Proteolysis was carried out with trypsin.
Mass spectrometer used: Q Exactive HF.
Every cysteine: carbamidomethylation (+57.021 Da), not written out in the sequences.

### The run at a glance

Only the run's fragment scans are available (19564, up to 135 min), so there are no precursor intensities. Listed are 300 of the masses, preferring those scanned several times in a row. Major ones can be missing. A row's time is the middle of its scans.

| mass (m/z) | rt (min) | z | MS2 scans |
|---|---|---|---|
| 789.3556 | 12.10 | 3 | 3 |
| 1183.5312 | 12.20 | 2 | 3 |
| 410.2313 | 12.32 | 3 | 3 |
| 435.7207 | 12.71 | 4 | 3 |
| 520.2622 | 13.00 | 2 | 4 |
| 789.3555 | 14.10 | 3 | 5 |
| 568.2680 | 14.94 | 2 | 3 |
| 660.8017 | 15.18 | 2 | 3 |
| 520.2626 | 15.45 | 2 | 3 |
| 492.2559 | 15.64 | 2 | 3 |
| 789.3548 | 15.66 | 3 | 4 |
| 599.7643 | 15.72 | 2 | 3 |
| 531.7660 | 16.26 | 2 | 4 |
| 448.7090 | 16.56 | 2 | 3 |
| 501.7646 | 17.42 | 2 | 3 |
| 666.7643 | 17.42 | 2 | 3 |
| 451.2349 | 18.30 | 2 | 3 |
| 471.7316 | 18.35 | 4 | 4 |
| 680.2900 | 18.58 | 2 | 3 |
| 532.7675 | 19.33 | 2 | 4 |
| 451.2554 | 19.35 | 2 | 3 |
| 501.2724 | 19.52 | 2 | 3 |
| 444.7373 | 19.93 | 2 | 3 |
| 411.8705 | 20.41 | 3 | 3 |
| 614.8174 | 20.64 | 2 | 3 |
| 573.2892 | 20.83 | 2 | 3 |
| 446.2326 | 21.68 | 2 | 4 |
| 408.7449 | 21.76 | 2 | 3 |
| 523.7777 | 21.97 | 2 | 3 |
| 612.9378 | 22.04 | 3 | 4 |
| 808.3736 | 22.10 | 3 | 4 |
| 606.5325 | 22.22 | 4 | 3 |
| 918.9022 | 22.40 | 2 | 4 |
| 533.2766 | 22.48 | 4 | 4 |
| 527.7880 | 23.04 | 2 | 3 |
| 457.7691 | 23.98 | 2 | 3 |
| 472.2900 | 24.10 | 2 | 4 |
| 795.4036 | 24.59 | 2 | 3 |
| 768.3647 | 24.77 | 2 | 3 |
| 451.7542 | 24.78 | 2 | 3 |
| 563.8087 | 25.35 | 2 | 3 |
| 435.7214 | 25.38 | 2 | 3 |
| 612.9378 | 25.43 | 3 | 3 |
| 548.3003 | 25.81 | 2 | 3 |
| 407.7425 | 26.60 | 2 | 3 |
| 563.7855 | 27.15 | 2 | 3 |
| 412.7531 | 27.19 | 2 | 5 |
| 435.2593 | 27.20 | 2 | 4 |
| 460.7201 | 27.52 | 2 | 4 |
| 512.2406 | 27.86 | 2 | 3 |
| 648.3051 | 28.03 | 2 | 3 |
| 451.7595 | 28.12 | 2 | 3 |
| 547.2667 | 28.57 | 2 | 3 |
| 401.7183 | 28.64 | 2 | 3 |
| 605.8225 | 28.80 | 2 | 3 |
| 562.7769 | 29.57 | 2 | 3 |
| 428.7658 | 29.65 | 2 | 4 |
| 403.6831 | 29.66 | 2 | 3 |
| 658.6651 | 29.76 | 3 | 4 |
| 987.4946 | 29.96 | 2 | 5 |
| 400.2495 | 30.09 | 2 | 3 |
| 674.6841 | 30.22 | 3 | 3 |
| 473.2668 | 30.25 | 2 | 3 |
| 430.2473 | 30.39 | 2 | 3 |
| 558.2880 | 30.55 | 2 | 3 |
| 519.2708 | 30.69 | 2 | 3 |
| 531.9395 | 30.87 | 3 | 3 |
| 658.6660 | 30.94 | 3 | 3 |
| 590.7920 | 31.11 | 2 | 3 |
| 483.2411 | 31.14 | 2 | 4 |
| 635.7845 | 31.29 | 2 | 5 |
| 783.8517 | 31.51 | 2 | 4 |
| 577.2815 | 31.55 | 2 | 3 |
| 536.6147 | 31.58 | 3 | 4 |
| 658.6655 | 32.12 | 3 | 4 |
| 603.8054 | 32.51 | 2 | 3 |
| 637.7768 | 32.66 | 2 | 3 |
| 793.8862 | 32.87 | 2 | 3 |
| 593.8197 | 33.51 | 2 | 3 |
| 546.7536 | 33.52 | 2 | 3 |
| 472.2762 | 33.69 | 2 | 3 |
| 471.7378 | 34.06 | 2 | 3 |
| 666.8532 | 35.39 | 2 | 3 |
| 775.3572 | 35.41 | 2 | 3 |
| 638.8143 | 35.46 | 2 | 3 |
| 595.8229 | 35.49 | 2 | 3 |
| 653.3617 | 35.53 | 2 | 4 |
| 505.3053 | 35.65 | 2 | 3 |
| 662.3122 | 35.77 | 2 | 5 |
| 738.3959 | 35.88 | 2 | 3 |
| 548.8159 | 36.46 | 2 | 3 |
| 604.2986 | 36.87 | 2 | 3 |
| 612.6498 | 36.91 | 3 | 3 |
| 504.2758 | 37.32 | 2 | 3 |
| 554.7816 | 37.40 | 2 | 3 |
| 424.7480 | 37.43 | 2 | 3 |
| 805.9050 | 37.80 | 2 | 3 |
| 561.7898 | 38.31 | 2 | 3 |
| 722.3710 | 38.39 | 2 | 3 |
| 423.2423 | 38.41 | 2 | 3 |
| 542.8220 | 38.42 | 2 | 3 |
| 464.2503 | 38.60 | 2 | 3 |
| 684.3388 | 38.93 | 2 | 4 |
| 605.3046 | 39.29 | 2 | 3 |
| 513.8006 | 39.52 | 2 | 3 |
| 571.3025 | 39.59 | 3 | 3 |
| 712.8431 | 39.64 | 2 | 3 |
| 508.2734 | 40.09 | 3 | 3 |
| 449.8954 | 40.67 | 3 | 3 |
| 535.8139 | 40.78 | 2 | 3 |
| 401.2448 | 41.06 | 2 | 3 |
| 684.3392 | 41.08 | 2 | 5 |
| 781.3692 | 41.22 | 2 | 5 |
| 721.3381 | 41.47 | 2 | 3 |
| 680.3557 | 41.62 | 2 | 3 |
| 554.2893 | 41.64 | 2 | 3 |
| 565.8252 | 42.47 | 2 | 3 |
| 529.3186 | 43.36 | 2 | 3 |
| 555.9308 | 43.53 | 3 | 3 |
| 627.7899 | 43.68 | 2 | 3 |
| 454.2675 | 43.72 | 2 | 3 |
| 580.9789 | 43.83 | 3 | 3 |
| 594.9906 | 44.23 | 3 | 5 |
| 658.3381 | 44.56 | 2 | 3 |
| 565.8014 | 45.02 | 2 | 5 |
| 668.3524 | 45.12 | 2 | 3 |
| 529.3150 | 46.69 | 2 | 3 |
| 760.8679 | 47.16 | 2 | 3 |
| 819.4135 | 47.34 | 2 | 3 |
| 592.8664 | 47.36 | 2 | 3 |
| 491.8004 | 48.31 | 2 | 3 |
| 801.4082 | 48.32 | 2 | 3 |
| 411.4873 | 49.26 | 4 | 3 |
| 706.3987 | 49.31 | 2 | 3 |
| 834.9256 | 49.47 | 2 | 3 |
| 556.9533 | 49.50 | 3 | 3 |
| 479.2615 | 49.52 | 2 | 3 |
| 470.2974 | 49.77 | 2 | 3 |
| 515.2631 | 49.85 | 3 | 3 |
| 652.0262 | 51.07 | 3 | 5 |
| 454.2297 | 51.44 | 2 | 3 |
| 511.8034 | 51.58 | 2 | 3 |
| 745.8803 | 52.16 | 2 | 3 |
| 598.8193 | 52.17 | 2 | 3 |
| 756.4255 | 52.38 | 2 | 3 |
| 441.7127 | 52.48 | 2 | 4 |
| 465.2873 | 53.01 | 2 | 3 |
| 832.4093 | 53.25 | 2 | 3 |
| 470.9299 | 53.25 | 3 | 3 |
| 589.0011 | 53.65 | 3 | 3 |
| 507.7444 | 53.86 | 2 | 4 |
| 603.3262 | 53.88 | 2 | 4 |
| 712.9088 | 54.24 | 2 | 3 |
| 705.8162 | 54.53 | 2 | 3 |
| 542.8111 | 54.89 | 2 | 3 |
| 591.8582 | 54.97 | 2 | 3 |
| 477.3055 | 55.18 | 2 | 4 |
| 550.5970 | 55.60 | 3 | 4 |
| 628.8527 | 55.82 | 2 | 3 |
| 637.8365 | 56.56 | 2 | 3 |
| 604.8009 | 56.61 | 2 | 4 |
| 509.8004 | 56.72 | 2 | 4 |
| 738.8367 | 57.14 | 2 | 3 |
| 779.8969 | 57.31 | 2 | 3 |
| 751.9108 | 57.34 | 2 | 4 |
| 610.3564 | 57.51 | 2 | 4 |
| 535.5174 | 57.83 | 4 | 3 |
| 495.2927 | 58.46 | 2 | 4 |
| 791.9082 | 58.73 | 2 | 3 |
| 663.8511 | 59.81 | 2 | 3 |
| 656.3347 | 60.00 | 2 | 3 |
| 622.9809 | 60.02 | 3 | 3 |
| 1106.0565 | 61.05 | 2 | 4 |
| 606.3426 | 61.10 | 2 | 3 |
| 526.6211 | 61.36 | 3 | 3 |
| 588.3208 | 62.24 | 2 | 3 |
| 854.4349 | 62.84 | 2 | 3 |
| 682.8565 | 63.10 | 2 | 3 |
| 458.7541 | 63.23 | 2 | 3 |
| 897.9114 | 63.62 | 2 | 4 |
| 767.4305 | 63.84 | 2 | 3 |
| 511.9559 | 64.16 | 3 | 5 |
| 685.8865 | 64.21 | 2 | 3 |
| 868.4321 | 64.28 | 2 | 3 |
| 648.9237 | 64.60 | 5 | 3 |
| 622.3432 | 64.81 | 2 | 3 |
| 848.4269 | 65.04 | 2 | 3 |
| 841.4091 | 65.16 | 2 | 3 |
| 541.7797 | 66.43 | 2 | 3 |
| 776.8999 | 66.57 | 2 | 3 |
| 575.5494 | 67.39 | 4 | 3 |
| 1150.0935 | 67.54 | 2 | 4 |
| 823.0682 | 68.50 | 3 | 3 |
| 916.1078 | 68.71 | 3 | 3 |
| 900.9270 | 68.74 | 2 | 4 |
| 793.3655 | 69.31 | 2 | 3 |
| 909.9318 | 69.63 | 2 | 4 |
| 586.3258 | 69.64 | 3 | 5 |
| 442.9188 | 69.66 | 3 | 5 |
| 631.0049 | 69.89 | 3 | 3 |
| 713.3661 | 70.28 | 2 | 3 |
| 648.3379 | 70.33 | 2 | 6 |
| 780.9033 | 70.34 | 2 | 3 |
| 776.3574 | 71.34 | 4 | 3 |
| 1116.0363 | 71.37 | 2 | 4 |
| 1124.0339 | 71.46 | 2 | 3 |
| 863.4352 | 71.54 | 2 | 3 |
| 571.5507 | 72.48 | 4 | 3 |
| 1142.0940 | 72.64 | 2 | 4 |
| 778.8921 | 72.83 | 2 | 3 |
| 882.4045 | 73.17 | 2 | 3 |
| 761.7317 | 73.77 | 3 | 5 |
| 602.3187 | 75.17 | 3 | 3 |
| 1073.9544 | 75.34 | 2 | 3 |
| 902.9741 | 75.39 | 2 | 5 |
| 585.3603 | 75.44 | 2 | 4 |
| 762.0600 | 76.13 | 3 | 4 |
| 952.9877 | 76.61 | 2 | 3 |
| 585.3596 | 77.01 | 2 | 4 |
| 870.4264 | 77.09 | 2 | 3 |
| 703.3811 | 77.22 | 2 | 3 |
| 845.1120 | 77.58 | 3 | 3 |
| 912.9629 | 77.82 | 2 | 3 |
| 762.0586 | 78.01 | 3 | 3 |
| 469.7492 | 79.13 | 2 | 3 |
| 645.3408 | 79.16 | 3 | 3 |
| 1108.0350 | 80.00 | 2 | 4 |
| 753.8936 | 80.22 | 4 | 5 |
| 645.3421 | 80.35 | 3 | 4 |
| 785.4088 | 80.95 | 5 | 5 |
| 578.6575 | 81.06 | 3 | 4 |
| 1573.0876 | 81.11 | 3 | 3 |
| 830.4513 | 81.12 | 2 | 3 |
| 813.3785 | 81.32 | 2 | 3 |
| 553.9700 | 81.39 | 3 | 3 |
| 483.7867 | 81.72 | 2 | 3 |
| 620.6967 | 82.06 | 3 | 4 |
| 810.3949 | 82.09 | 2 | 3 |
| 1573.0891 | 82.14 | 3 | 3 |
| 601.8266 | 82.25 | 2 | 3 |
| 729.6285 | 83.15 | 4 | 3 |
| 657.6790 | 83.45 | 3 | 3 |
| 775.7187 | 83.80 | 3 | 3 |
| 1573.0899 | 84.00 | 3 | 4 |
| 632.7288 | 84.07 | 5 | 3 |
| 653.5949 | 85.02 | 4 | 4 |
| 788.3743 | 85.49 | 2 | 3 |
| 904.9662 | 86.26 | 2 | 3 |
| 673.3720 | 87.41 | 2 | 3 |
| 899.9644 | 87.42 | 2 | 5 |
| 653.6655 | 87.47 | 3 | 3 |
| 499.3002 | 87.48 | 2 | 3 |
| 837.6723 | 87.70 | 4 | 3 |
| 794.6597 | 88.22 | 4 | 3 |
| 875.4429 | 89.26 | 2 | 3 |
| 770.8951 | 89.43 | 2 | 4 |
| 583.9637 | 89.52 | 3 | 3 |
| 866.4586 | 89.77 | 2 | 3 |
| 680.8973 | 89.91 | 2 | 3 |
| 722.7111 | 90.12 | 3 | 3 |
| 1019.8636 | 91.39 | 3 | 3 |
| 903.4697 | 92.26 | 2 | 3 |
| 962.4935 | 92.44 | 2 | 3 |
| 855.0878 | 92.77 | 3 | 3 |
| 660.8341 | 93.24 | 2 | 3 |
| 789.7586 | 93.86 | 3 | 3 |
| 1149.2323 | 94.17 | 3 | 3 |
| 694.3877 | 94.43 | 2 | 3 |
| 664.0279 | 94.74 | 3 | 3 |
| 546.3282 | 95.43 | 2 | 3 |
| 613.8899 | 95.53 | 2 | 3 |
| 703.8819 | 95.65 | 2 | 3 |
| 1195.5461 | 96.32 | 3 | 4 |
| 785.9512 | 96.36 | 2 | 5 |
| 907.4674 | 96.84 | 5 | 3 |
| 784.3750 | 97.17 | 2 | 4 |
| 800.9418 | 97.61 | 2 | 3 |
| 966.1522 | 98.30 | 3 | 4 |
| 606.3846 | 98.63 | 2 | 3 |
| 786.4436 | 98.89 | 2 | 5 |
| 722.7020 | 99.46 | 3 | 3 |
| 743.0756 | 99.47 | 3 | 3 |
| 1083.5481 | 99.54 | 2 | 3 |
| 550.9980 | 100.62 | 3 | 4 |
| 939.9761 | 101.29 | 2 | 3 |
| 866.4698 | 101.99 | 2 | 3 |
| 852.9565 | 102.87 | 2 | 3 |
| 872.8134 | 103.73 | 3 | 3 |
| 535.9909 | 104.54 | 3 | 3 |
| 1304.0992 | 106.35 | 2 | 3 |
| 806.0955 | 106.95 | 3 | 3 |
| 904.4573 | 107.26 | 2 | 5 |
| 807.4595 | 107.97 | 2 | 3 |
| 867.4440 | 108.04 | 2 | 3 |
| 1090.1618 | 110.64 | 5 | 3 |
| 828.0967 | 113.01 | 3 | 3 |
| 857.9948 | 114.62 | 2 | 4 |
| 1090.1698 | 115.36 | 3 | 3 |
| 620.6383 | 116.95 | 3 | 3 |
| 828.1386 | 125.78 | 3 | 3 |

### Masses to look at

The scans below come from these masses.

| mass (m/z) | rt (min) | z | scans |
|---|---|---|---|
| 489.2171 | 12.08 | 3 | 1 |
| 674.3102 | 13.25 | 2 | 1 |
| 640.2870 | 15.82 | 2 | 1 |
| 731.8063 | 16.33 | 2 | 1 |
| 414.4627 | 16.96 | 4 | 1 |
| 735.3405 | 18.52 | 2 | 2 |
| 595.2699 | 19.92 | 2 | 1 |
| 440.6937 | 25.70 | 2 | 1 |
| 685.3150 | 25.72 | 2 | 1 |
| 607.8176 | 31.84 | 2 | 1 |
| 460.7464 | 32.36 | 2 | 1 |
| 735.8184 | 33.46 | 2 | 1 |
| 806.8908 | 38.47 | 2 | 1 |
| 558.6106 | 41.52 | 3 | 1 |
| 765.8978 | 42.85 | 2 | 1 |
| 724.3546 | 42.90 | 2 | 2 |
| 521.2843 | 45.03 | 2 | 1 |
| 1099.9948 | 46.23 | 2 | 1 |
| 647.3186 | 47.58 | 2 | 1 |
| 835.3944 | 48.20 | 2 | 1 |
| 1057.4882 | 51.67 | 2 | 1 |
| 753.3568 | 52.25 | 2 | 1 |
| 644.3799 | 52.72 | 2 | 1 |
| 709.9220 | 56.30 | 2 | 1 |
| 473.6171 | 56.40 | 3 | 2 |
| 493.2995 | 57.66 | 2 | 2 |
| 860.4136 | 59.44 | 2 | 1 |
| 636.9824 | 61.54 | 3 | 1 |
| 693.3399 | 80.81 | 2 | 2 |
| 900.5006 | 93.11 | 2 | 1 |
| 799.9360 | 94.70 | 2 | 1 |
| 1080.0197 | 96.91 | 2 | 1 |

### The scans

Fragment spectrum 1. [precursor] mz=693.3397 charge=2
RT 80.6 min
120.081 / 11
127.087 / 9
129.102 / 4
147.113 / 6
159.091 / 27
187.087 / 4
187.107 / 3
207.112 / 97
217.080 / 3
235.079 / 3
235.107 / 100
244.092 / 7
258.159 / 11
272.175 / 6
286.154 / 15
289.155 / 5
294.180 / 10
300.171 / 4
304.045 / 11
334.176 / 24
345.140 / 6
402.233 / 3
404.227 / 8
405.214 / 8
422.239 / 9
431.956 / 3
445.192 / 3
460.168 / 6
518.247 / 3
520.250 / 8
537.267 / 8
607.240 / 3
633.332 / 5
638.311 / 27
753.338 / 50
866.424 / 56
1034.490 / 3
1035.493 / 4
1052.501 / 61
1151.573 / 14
Identified fragments: 147.113 is y1 +K | 294.180 is y2 +F | 422.239 is y3 +Q | 537.267 is y4 +D | 638.311 is y5 +T | 753.338 is y6 +D | 866.424 is y7 +L | 1052.501 is y8 +W | 1151.573 is y9 +V | 235.107 is b2 +SF | 334.176 is b3 +V | 520.250 is b4 +W | 633.332 is b5 +L | 129.102 is y1-H2O | 404.227 is y3-H2O | 405.214 is y3-NH3 | 1034.490 is y8-H2O | 518.247 is y8-NH3 2+ | 207.112 is a2 | 217.080 is int. DT | 244.092 is int. DQ | 258.159 is int. VW-CO | 272.175 is int. WL-CO | 286.154 is int. VW | 300.171 is int. WL | 345.140 is int. TDQ | 445.192 is int. LDTD | 460.168 is int. DTDQ | 120.081 is imm(F) | 159.091 is imm(W) | 1035.493 is y8-H2O isotope
Candidates, best first:
  SFVWLDTDQFK [99%]

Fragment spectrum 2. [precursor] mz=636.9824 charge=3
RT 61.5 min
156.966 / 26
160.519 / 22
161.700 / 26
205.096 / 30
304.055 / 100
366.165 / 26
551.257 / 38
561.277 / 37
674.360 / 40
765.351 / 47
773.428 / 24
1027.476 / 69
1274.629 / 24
Identified fragments: 561.277 is y4 | 674.360 is y5 +I | 773.428 is y6 +V | 1274.629 is y11 | 205.096 is b2 +FG
Candidates, best first:
  FGLTSEDVESAVIYNHK [90%]

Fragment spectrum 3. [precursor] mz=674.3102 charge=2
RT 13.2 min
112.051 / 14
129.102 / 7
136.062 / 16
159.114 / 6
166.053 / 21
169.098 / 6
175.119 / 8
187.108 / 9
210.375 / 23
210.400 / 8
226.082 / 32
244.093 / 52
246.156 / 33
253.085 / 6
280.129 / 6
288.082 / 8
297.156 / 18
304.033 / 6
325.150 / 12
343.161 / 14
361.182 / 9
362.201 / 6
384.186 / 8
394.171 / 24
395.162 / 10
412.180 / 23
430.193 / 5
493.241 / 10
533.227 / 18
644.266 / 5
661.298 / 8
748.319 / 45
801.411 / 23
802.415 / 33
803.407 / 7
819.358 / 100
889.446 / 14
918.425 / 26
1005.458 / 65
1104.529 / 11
Identified fragments: 175.119 is y1 +R | 246.156 is y2 +A | 361.182 is y3 +D | 533.227 is y5 +GD | 748.319 is y7 +SQ | 819.358 is y8 +A | 918.425 is y9 +V | 1005.458 is y10 +S | 1104.529 is y11 +V | 244.093 is b2 +EN | 343.161 is b3 +V | 430.193 is b4 +S | 644.266 is y6-NH3 | 226.082 is b2-H2O | 325.150 is b3-H2O | 412.180 is b4-H2O | 159.114 is int. VS-CO | 169.098 is int. VS-H2O | 187.108 is int. VS | 288.082 is int. GDD
Candidates, best first:
  ENVSVASQGDDAR [99%]

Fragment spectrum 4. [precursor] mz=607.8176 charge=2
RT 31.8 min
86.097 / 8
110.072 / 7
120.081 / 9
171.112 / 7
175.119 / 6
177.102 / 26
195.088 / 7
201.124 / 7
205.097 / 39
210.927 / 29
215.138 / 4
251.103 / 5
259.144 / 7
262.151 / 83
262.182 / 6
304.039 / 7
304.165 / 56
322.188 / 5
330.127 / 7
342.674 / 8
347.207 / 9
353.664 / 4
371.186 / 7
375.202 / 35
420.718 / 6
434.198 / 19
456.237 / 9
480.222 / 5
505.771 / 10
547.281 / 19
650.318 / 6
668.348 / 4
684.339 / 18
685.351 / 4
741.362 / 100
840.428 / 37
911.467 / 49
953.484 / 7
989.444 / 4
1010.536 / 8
Identified fragments: 175.119 is y1 +R | 262.151 is y2 +S | 434.198 is y4 +GD | 547.281 is y5 +L | 684.339 is y6 +H | 342.674 is y6 2+ | 741.362 is y7 +G | 371.186 is y7 2+ | 840.428 is y8 +V | 420.718 is y8 2+ | 911.467 is y9 +A | 456.237 is y9 2+ | 1010.536 is y10 +V | 505.771 is y10 2+ | 205.097 is b2 +GF | 304.165 is b3 +V | 375.202 is b4 +A | 668.348 is b7 +VGH | 953.484 is b10 +LGD | 177.102 is a2 | 347.207 is a4 | 171.112 is int. VA | 195.088 is int. GH | 86.097 is imm(L/I) | 110.072 is imm(H) | 120.081 is imm(F)
Candidates, best first:
  GFVAVGHLGDSR [99%]

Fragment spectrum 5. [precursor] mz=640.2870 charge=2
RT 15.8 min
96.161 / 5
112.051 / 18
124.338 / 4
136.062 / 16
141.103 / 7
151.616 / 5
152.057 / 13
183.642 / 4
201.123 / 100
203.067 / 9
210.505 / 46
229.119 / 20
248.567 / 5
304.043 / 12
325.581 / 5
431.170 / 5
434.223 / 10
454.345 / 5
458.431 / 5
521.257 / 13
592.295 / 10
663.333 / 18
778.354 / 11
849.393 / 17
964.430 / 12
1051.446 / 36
Identified fragments: 434.223 is y4 | 521.257 is y5 +S | 592.295 is y6 +A | 663.333 is y7 +A | 778.354 is y8 +D | 849.393 is y9 +A | 964.430 is y10 +D | 1051.446 is y11 +S | 229.119 is b2 +DI | 431.170 is b4 +SD | 201.123 is a2 | 203.067 is int. SD
Candidates, best first:
  DISDADAASSAEK [99%]

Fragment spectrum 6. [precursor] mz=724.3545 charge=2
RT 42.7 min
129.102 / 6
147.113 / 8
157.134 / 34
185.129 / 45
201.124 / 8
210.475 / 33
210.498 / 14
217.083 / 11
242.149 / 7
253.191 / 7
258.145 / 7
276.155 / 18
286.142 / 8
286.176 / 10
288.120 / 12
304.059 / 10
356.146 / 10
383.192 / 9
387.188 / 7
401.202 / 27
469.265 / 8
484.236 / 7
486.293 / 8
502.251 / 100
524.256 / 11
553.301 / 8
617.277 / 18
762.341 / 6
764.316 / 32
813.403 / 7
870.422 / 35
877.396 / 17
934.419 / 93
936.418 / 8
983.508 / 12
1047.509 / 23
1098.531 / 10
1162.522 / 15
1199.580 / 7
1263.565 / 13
Identified fragments: 147.113 is y1 +K | 276.155 is y2 +E | 502.251 is y4 +PE | 617.277 is y5 +D | 764.316 is y6 +M[+15.9949] | 877.396 is y7 +I | 934.419 is y8 +G | 1047.509 is y9 +L | 524.256 is y9 2+ | 1162.522 is y10 +D | 1263.565 is y11 +T | 185.129 is b2 +LA | 286.176 is b3 +T | 401.202 is b4 +D | 129.102 is y1-H2O | 258.145 is y2-H2O | 387.188 is y3-H2O | 484.236 is y4-H2O | 813.403 is y7-CH4SO | 870.422 is y8-CH4SO | 983.508 is y9-CH4SO | 1098.531 is y10-CH4SO | 1199.580 is y11-CH4SO | 383.192 is b4-H2O | 553.301 is b6-H2O | 157.134 is a2 | 217.083 is int. TD | 286.142 is int. DLG | 288.120 is int. ATD | 356.146 is int. PEE
Candidates, best first:
  LATDLGIM[+15.9949]DPEEK [99%]

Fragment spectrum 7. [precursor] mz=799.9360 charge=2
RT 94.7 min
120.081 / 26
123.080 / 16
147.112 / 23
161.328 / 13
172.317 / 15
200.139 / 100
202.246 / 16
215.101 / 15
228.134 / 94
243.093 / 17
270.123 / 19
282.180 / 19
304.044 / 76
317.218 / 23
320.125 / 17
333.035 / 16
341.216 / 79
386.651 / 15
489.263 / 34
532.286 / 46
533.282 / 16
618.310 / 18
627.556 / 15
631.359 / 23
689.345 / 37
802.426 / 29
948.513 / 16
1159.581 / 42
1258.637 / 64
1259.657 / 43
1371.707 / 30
Identified fragments: 147.112 is y1 +K | 317.218 is y3 +GL | 489.263 is y5 +GD | 618.310 is y6 +E | 689.345 is y7 +A | 802.426 is y8 +L | 1159.581 is y11 +DEL | 1258.637 is y12 +V | 228.134 is b2 +NL | 341.216 is b3 +I | 200.139 is a2 | 215.101 is int. VD
Candidates, best first:
  NLIVDELLAEGDGLK [99%]

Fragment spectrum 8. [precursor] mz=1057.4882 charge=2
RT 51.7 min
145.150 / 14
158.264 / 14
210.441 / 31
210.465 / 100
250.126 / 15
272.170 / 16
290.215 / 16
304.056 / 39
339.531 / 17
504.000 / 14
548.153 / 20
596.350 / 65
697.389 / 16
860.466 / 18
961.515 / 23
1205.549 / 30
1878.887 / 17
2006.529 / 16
Identified fragments: 272.170 is y2 +PR | 596.350 is y6 | 697.389 is y7 +T | 860.466 is y8 +Y | 961.515 is y9 +T
Candidates, best first:
  YGTEGSSNLEDTYTPGGLPR [90%]

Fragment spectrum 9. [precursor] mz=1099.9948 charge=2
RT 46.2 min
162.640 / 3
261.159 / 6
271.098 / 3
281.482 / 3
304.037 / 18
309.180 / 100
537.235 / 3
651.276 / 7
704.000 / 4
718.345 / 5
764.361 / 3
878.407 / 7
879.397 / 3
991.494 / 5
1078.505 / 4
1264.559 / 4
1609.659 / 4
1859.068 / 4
Identified fragments: 537.235 is y4 | 651.276 is y5 +N | 764.361 is y6 +L | 878.407 is y7 +N | 991.494 is y8 +L | 1078.505 is y9 +S | 1264.559 is y11 +DA | 261.159 is b2 +FL
Candidates, best first:
  FLSGGQSEEDASLNLNEM[+15.9949]NK [90%]

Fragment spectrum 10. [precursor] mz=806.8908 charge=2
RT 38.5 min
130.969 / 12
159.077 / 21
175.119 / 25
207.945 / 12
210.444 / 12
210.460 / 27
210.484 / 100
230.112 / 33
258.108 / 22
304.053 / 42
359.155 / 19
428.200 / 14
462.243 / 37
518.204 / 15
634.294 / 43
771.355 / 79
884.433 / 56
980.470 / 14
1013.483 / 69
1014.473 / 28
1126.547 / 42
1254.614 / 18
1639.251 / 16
Identified fragments: 175.119 is y1 +R | 462.243 is y3 +TW | 634.294 is y5 +GD | 771.355 is y6 +H | 884.433 is y7 +L | 1013.483 is y8 +E | 1126.547 is y9 +L | 1254.614 is y10 +Q | 159.077 is b2 +TG | 230.112 is b3 +A | 359.155 is b4 +E | 258.108 is int. EQ
Candidates, best first:
  TGAEQLELHGDTWR [99%]

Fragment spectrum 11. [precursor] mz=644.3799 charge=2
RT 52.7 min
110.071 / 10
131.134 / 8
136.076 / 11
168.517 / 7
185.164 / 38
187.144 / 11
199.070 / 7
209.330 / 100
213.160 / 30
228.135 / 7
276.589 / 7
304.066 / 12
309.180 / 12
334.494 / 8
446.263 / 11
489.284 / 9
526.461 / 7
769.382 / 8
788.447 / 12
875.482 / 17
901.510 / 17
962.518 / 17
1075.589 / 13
Identified fragments: 446.263 is y4 | 788.447 is y8 | 875.482 is y9 +S | 962.518 is y10 +S | 1075.589 is y11 +I | 213.160 is b2 +VI | 185.164 is a2
Candidates, best first:
  VIISSTGALALDK [90%]

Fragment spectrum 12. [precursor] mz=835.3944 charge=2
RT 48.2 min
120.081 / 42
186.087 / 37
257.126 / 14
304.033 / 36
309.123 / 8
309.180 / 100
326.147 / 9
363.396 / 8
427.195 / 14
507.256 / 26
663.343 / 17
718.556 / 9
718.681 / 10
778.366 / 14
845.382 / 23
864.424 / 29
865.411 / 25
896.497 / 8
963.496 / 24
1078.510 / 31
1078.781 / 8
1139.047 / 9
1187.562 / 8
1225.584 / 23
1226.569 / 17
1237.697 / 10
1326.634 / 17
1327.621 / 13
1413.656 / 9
Identified fragments: 507.256 is y4 | 663.343 is y6 +GV | 864.424 is y8 +SN | 963.496 is y9 +V | 1078.510 is y10 +D | 1225.584 is y11 +F | 1326.634 is y12 +T | 1413.656 is y13 +S | 186.087 is b2 +AN | 257.126 is b3 +A | 326.147 is b4-H2O | 427.195 is b5-H2O | 120.081 is imm(F)
Candidates, best first:
  ANASTFDVSNGVCSLK [99%]

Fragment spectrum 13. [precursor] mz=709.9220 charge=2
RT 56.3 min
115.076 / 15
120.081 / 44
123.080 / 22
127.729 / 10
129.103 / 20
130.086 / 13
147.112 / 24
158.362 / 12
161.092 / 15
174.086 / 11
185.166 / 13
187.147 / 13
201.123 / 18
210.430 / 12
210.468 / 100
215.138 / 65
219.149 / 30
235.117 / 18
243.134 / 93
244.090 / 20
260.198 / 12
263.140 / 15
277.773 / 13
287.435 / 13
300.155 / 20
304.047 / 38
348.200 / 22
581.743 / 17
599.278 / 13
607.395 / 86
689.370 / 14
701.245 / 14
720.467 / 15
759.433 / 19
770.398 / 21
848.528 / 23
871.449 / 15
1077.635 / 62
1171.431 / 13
Identified fragments: 147.112 is y1 +K | 260.198 is y2 +L | 607.395 is y5 +PHL | 720.467 is y6 +L | 848.528 is y7 +Q | 1077.635 is y9 +TQ | 243.134 is b2 +EL | 129.103 is y1-H2O | 130.086 is y1-NH3 | 215.138 is a2 | 348.200 is int. LPH
Candidates, best first:
  ELVTQQLPHLLK [99%]

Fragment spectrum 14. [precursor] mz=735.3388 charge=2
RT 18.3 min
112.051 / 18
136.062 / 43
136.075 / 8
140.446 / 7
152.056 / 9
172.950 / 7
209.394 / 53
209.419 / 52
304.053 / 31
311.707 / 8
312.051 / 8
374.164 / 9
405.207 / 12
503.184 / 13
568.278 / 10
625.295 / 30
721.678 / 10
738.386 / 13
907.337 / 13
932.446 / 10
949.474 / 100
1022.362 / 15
Identified fragments: 405.207 is y4 | 568.278 is y5 +Y | 625.295 is y6 +G | 738.386 is y7 +I | 949.474 is y9 +PN | 374.164 is b4 | 932.446 is y9-NH3 | 503.184 is b5-H2O | 136.075 is imm(Y)
Candidates, best first:
  GTNTM[+15.9949]PNIGYGSNK [90%]

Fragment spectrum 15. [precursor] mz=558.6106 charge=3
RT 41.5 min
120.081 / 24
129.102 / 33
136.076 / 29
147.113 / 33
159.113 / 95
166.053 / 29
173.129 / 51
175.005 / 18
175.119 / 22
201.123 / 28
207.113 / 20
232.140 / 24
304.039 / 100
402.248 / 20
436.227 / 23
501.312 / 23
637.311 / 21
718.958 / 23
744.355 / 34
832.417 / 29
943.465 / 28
Identified fragments: 175.119 is y1 +R | 436.227 is y3 +NF | 943.465 is y7 | 744.355 is y12 2+ | 832.417 is b8 | 159.113 is a2 | 120.081 is imm(F) | 136.076 is imm(Y)
Candidates, best first:
  SVSQTDLTKYDNFR [90%]

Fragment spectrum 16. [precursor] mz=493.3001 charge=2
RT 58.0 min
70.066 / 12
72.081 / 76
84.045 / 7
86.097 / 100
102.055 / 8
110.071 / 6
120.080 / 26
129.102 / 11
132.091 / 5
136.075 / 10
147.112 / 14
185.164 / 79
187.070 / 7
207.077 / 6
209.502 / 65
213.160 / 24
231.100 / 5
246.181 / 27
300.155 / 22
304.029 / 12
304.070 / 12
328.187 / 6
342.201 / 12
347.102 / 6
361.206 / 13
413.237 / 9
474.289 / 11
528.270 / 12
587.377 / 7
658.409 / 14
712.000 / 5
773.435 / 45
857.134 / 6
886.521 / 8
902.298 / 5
Identified fragments: 147.112 is y1 +K | 246.181 is y2 +V | 361.206 is y3 +D | 474.289 is y4 +I | 587.377 is y5 +L | 658.409 is y6 +A | 773.435 is y7 +D | 886.521 is y8 +L | 213.160 is b2 +VL | 328.187 is b3 +D | 129.102 is y1-H2O | 185.164 is a2 | 187.070 is int. DA | 300.155 is int. LDA | 342.201 is int. LID | 413.237 is int. LDAL | 72.081 is imm(V) | 86.097 is imm(L/I)
Candidates, best first:
  VLDALIDVK [99%]

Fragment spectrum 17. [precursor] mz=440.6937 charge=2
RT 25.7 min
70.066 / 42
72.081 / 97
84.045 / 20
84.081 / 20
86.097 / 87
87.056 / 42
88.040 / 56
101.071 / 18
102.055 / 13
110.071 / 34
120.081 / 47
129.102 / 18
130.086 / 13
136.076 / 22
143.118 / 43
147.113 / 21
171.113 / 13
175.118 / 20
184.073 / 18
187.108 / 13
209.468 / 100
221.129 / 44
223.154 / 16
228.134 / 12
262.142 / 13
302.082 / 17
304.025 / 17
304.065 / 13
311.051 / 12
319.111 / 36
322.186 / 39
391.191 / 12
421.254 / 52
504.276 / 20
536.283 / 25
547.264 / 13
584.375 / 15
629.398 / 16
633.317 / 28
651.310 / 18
Identified fragments: no assignments
Candidates, best first: no reliable match

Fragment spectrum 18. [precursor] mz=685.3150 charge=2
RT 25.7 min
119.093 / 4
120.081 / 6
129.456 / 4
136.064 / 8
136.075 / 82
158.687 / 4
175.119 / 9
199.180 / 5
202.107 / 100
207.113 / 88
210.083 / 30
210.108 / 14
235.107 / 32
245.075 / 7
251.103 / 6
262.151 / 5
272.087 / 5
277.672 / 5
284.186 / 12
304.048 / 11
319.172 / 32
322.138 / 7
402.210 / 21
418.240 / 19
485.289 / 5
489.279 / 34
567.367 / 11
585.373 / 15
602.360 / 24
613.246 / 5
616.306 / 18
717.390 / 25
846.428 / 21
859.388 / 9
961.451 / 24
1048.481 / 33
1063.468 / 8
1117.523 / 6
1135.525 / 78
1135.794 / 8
Identified fragments: 175.119 is y1 +R | 262.151 is y2 +S | 319.172 is y3 +G | 418.240 is y4 +V | 489.279 is y5 +A | 602.360 is y6 +L | 717.390 is y7 +D | 846.428 is y8 +E | 961.451 is y9 +D | 1048.481 is y10 +S | 1135.525 is y11 +S | 235.107 is b2 +AY | 322.138 is b3 +S | 207.113 is a2 | 245.075 is int. DE | 251.103 is int. YS | 136.075 is imm(Y)
Candidates, best first:
  AYSSDEDLAVGSR [99%]

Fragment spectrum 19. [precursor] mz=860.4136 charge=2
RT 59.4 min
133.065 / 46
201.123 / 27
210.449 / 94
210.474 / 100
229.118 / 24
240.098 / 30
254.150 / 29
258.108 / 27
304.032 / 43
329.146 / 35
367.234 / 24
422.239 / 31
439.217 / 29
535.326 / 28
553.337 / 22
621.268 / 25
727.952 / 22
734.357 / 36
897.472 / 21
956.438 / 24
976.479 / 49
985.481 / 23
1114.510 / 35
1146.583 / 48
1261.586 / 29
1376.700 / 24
Identified fragments: 621.268 is y5 | 734.357 is y6 +L | 976.479 is y8 +LE | 1146.583 is y10 +GI | 1376.700 is y12 +TE | 229.118 is b2 +VE | 201.123 is a2
Candidates, best first:
  VEDTEGILELSEEEK [90%]

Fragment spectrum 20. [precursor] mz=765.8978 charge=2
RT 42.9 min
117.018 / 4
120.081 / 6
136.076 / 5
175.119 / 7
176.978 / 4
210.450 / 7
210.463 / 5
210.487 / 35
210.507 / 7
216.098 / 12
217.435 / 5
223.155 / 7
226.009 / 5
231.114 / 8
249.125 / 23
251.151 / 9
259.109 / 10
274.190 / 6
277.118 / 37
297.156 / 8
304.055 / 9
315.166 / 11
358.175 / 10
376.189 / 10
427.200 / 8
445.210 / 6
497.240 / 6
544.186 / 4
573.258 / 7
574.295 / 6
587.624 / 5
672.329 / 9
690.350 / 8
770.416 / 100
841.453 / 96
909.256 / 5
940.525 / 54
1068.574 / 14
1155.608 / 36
Identified fragments: 175.119 is y1 +R | 274.190 is y2 +V | 574.295 is y5 +NGE | 770.416 is y7 +PV | 841.453 is y8 +A | 940.525 is y9 +V | 1068.574 is y10 +Q | 1155.608 is y11 +S | 277.118 is b2 +EF | 376.189 is b3 +V | 690.350 is b6 +SQV | 259.109 is b2-H2O | 358.175 is b3-H2O | 445.210 is b4-H2O | 573.258 is b5-H2O | 672.329 is b6-H2O | 249.125 is a2 | 216.098 is int. SQ | 297.156 is int. VSQ-H2O | 315.166 is int. VSQ | 497.240 is int. PVNGE | 120.081 is imm(F)
Candidates, best first:
  EFVSQVAPVNGEVR [99%]

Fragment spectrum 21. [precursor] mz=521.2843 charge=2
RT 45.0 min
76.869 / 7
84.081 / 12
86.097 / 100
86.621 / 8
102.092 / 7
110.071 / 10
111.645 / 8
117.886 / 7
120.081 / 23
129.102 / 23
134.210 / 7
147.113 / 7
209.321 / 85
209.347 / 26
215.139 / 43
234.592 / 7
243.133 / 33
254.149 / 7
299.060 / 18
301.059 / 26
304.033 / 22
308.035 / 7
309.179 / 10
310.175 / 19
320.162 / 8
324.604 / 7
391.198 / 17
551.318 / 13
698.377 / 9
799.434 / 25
Identified fragments: 147.113 is y1 +K | 310.175 is y2 +Y | 551.318 is y5 +AAV | 698.377 is y6 +F | 799.434 is y7 +T | 243.133 is b2 +LE | 129.102 is y1-H2O | 215.139 is a2 | 320.162 is int. TFA | 391.198 is int. TFAA | 84.081 is imm(K-NH3) | 86.097 is imm(L/I) | 120.081 is imm(F)
Candidates, best first:
  LETFAAVYK [99%]

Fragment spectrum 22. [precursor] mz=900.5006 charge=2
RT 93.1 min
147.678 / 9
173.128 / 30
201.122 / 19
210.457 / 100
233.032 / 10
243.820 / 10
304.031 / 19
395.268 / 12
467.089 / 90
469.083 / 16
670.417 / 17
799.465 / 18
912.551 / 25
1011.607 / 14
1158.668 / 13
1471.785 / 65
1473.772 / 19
Identified fragments: 670.417 is y6 | 799.465 is y7 +E | 912.551 is y8 +L | 1011.607 is y9 +V | 1158.668 is y10 +F | 1471.785 is y13 +PDT | 201.122 is b2 +SL | 173.128 is a2
Candidates, best first:
  SLQPDTFVLEATLPIR [90%]

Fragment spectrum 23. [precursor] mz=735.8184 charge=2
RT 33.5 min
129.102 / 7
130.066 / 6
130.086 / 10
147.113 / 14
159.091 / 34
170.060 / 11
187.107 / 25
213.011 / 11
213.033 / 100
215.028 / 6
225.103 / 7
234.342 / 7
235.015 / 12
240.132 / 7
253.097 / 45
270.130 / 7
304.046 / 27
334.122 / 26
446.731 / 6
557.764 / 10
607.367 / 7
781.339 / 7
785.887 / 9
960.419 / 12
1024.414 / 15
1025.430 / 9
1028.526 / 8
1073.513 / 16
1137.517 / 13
Identified fragments: 147.113 is y1 +K | 781.339 is y7 | 1137.517 is y10 +LNE | 334.122 is b2 +WM[+15.9949] | 129.102 is y1-H2O | 130.086 is y1-NH3 | 960.419 is y9-CH4SO | 1073.513 is y10-CH4SO | 159.091 is imm(W)
Candidates, best first:
  WM[+15.9949]LNEDAM[+15.9949]ATEK [90%]

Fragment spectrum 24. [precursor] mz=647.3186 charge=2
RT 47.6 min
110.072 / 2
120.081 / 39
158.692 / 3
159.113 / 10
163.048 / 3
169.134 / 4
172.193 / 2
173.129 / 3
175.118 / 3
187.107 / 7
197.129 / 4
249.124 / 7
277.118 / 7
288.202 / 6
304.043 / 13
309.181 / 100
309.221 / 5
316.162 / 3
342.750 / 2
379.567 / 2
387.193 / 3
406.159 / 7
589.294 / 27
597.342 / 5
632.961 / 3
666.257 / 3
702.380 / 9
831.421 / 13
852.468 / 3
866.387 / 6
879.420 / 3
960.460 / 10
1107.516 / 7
Identified fragments: 175.118 is y1 +R | 589.294 is y5 | 702.380 is y6 +L | 831.421 is y7 +E | 960.460 is y8 +E | 1107.516 is y9 +F | 187.107 is b2 +SV | 316.162 is b3-H2O | 159.113 is a2 | 406.159 is int. FEE | 120.081 is imm(F)
Candidates, best first:
  SVFEELPESTR [99%]

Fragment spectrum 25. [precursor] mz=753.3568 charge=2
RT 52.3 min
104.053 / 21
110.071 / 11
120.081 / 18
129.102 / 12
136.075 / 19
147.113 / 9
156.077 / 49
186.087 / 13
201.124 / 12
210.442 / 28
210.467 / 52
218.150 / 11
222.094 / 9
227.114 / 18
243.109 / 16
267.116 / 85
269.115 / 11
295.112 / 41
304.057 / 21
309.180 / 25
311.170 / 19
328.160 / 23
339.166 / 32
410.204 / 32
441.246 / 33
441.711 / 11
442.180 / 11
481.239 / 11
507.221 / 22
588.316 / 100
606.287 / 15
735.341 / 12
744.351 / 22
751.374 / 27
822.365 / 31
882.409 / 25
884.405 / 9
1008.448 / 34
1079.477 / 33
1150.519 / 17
Identified fragments: 147.113 is y1 +K | 218.150 is y2 +A | 507.221 is y4 +CE | 606.287 is y5 +V | 735.341 is y6 +E | 822.365 is y7 +S | 1008.448 is y8 +W | 1079.477 is y9 +A | 1150.519 is y10 +A | 186.087 is b2 +QG | 243.109 is b3 +G | 129.102 is y1-H2O | 201.124 is y2-NH3 | 339.166 is b4-NH3 | 410.204 is b5-NH3 | 481.239 is b6-NH3 | 882.409 is b9-H2O | 744.351 is p-H2O 2+
Candidates, best first:
  QGGLAAWSEVCEAK [99%]

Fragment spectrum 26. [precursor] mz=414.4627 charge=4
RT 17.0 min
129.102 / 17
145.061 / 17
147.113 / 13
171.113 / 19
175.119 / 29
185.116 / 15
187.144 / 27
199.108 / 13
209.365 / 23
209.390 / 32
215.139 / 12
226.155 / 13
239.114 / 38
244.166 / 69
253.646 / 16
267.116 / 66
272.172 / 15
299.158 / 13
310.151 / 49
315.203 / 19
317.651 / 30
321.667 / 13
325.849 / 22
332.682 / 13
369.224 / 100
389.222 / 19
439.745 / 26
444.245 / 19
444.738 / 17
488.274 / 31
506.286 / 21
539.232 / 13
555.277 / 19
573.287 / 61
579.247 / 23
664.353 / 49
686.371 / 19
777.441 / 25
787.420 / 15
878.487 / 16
Identified fragments: 175.119 is y1 +R | 272.172 is y2 +P | 369.224 is y3 +P | 185.116 is y3 2+ | 506.286 is y4 +H | 253.646 is y4 2+ | 664.353 is y6 +SA | 332.682 is y6 2+ | 777.441 is y7 +L | 389.222 is y7 2+ | 878.487 is y8 +T | 439.745 is y8 2+ | 488.274 is y9 2+ +P | 325.849 is y9 3+ | 239.114 is b2 +TH | 310.151 is b3 +A | 579.247 is b6 +PDG | 171.113 is int. TP-CO | 187.144 is int. TL-CO | 199.108 is int. TP | 215.139 is int. TL
Candidates, best first:
  THAPDGTPTLSAHPPR [99%]

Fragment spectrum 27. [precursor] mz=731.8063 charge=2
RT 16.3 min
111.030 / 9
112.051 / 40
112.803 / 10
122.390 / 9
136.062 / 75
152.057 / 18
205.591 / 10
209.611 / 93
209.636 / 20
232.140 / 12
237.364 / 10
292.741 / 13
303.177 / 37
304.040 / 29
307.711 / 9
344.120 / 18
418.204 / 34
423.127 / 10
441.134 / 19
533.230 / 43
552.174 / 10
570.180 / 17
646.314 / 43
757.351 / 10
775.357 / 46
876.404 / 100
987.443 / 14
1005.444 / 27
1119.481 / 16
Identified fragments: 232.140 is y2 +GR | 303.177 is y3 +A | 418.204 is y4 +D | 533.230 is y5 +D | 646.314 is y6 +L | 775.357 is y7 +E | 876.404 is y8 +T | 1005.444 is y9 +E | 1119.481 is y10 +N | 344.120 is b5 | 757.351 is y7-H2O | 987.443 is y9-H2O | 441.134 is b6-NH3 | 570.180 is b7-NH3
Candidates, best first:
  GGGGDNETELDDAGR [99%]

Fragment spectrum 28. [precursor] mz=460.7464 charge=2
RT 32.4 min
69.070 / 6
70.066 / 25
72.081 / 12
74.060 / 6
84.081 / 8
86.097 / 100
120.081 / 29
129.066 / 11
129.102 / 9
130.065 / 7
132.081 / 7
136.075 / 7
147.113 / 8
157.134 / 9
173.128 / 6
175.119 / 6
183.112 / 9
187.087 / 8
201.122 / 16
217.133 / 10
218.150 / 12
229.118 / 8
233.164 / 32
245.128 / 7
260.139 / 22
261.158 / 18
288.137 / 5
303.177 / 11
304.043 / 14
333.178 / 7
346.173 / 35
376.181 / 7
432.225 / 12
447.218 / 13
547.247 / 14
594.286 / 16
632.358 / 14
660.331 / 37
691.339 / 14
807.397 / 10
Identified fragments: 175.119 is y1 +R | 303.177 is y2 +Q | 432.225 is y3 +E | 547.247 is y4 +D | 660.331 is y5 +L | 807.397 is y6 +F | 261.158 is b2 +IF | 233.164 is a2 | 86.097 is imm(L/I) | 120.081 is imm(F)
Candidates, best first:
  IFLDEQR [99%]
Probably mixed in: LDPFADGGK (2+, m/z 460.23): 147.113 is y1 | 229.118 is b2 | 376.181 is y4 | 447.218 is y5 | 594.286 is y6 | 691.339 is y7

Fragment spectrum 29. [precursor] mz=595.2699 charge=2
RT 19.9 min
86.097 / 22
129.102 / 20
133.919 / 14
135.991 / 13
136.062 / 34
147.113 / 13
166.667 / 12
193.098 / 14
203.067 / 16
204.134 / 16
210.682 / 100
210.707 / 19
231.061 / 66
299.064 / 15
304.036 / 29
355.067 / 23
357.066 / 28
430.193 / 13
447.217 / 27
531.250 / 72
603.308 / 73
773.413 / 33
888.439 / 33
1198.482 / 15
Identified fragments: 147.113 is y1 +K | 204.134 is y2 +G | 447.217 is y4 +NE | 603.308 is y6 +GV | 773.413 is y8 +GL | 888.439 is y9 +D | 231.061 is b2 +DD | 129.102 is y1-H2O | 430.193 is y4-NH3 | 203.067 is a2 | 86.097 is imm(L/I)
Candidates, best first:
  DDADGLGVNEGK [99%]

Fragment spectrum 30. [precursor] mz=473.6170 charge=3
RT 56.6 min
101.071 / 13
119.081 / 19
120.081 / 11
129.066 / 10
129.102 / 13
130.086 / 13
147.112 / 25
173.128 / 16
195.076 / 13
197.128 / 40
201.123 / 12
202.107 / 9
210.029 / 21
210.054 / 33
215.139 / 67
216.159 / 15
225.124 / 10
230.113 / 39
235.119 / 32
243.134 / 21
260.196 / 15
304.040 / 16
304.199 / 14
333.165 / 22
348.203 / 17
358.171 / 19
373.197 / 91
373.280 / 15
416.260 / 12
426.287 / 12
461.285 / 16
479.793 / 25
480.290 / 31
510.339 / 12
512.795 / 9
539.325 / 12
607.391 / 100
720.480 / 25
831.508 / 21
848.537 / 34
Same neutral mass as scan 13, in a different charge state and at about the same time. Shared peaks include that scan's b2, y1, y2, y5, y6 and y7.
Identified fragments: 147.112 is y1 +K | 260.196 is y2 +L | 373.280 is y3 +L | 510.339 is y4 +H | 607.391 is y5 +P | 304.199 is y5 2+ | 720.480 is y6 +L | 848.537 is y7 +Q | 539.325 is y9 2+ +TQ | 243.134 is b2 +EL | 129.102 is y1-H2O | 130.086 is y1-NH3 | 831.508 is y7-NH3 | 416.260 is y7-NH3 2+ | 480.290 is y8-NH3 2+ | 225.124 is b2-H2O | 215.139 is a2 | 173.128 is int. VT-CO | 201.123 is int. VT | 230.113 is int. TQ | 235.119 is int. PH | 348.203 is int. LPH | 358.171 is int. TQQ | 461.285 is int. LPHL | 101.071 is imm(Q)
Candidates, best first:
  ELVTQQLPHLLK [99%]

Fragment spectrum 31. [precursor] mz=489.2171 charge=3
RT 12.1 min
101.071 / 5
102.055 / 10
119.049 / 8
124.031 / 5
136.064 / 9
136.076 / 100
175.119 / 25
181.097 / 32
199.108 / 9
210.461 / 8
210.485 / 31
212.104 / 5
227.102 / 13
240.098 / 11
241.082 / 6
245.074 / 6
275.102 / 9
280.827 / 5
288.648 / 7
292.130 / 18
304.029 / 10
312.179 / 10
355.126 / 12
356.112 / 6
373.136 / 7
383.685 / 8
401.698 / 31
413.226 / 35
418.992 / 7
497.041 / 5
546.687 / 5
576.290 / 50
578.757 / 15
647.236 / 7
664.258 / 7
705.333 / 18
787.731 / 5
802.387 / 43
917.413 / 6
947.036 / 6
Identified fragments: 175.119 is y1 +R | 312.179 is y2 +H | 413.226 is y3 +T | 576.290 is y4 +Y | 288.648 is y4 2+ | 705.333 is y5 +E | 802.387 is y6 +P | 401.698 is y6 2+ | 917.413 is y7 +D | 292.130 is b2 +YQ | 664.258 is b5 +QED | 578.757 is y9-H2O 2+ | 275.102 is b2-NH3 | 647.236 is b5-NH3 | 199.108 is int. PE-CO | 227.102 is int. PE | 355.126 is int. QED-H2O | 373.136 is int. QED | 101.071 is imm(Q) | 102.055 is imm(E) | 136.076 is imm(Y)
Candidates, best first:
  YQQEDPEYTHR [99%]

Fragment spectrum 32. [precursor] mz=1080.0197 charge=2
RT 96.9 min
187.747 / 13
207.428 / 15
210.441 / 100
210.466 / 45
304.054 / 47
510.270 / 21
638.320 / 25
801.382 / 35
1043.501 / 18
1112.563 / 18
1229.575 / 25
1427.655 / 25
Identified fragments: 510.270 is y4 | 638.320 is y5 +Q | 801.382 is y6 +Y | 1043.501 is y8 +EI | 1229.575 is y10 +GE
Candidates, best first:
  ALLELQM[+15.9949]DGEEIYQTFSR [90%]

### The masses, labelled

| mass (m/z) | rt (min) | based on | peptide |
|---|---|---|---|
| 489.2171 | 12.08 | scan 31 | YQQEDPEYTHR |
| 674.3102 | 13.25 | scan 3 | ENVSVASQGDDAR |
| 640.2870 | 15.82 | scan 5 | DISDADAASSAEK |
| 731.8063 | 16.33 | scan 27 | GGGGDNETELDDAGR |
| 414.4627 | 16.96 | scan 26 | THAPDGTPTLSAHPPR |
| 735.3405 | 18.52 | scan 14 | GTNTM[+15.9949]PNIGYGSNK |
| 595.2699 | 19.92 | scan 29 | DDADGLGVNEGK |
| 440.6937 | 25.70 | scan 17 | not assigned |
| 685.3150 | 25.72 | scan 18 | AYSSDEDLAVGSR |
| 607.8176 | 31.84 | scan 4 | GFVAVGHLGDSR |
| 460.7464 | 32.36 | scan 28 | IFLDEQR |
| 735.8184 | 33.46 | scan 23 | WM[+15.9949]LNEDAM[+15.9949]ATEK |
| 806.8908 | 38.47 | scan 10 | TGAEQLELHGDTWR |
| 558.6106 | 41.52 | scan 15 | SVSQTDLTKYDNFR |
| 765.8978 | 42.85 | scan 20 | EFVSQVAPVNGEVR |
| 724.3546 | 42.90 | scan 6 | LATDLGIM[+15.9949]DPEEK |
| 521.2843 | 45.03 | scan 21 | LETFAAVYK |
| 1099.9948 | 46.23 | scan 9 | FLSGGQSEEDASLNLNEM[+15.9949]NK |
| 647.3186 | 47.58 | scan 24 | SVFEELPESTR |
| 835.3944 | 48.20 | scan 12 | ANASTFDVSNGVCSLK |
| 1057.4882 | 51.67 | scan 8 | YGTEGSSNLEDTYTPGGLPR |
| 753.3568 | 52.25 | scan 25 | QGGLAAWSEVCEAK |
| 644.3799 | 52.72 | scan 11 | VIISSTGALALDK |
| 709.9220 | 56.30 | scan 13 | ELVTQQLPHLLK |
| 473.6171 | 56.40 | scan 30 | ELVTQQLPHLLK |
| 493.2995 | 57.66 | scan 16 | VLDALIDVK |
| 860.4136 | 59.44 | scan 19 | VEDTEGILELSEEEK |
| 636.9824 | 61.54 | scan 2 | FGLTSEDVESAVIYNHK |
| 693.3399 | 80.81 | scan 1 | SFVWLDTDQFK |
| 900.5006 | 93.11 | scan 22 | SLQPDTFVLEATLPIR |
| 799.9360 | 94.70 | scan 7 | NLIVDELLAEGDGLK |
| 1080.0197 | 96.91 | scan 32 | ALLELQM[+15.9949]DGEEIYQTFSR |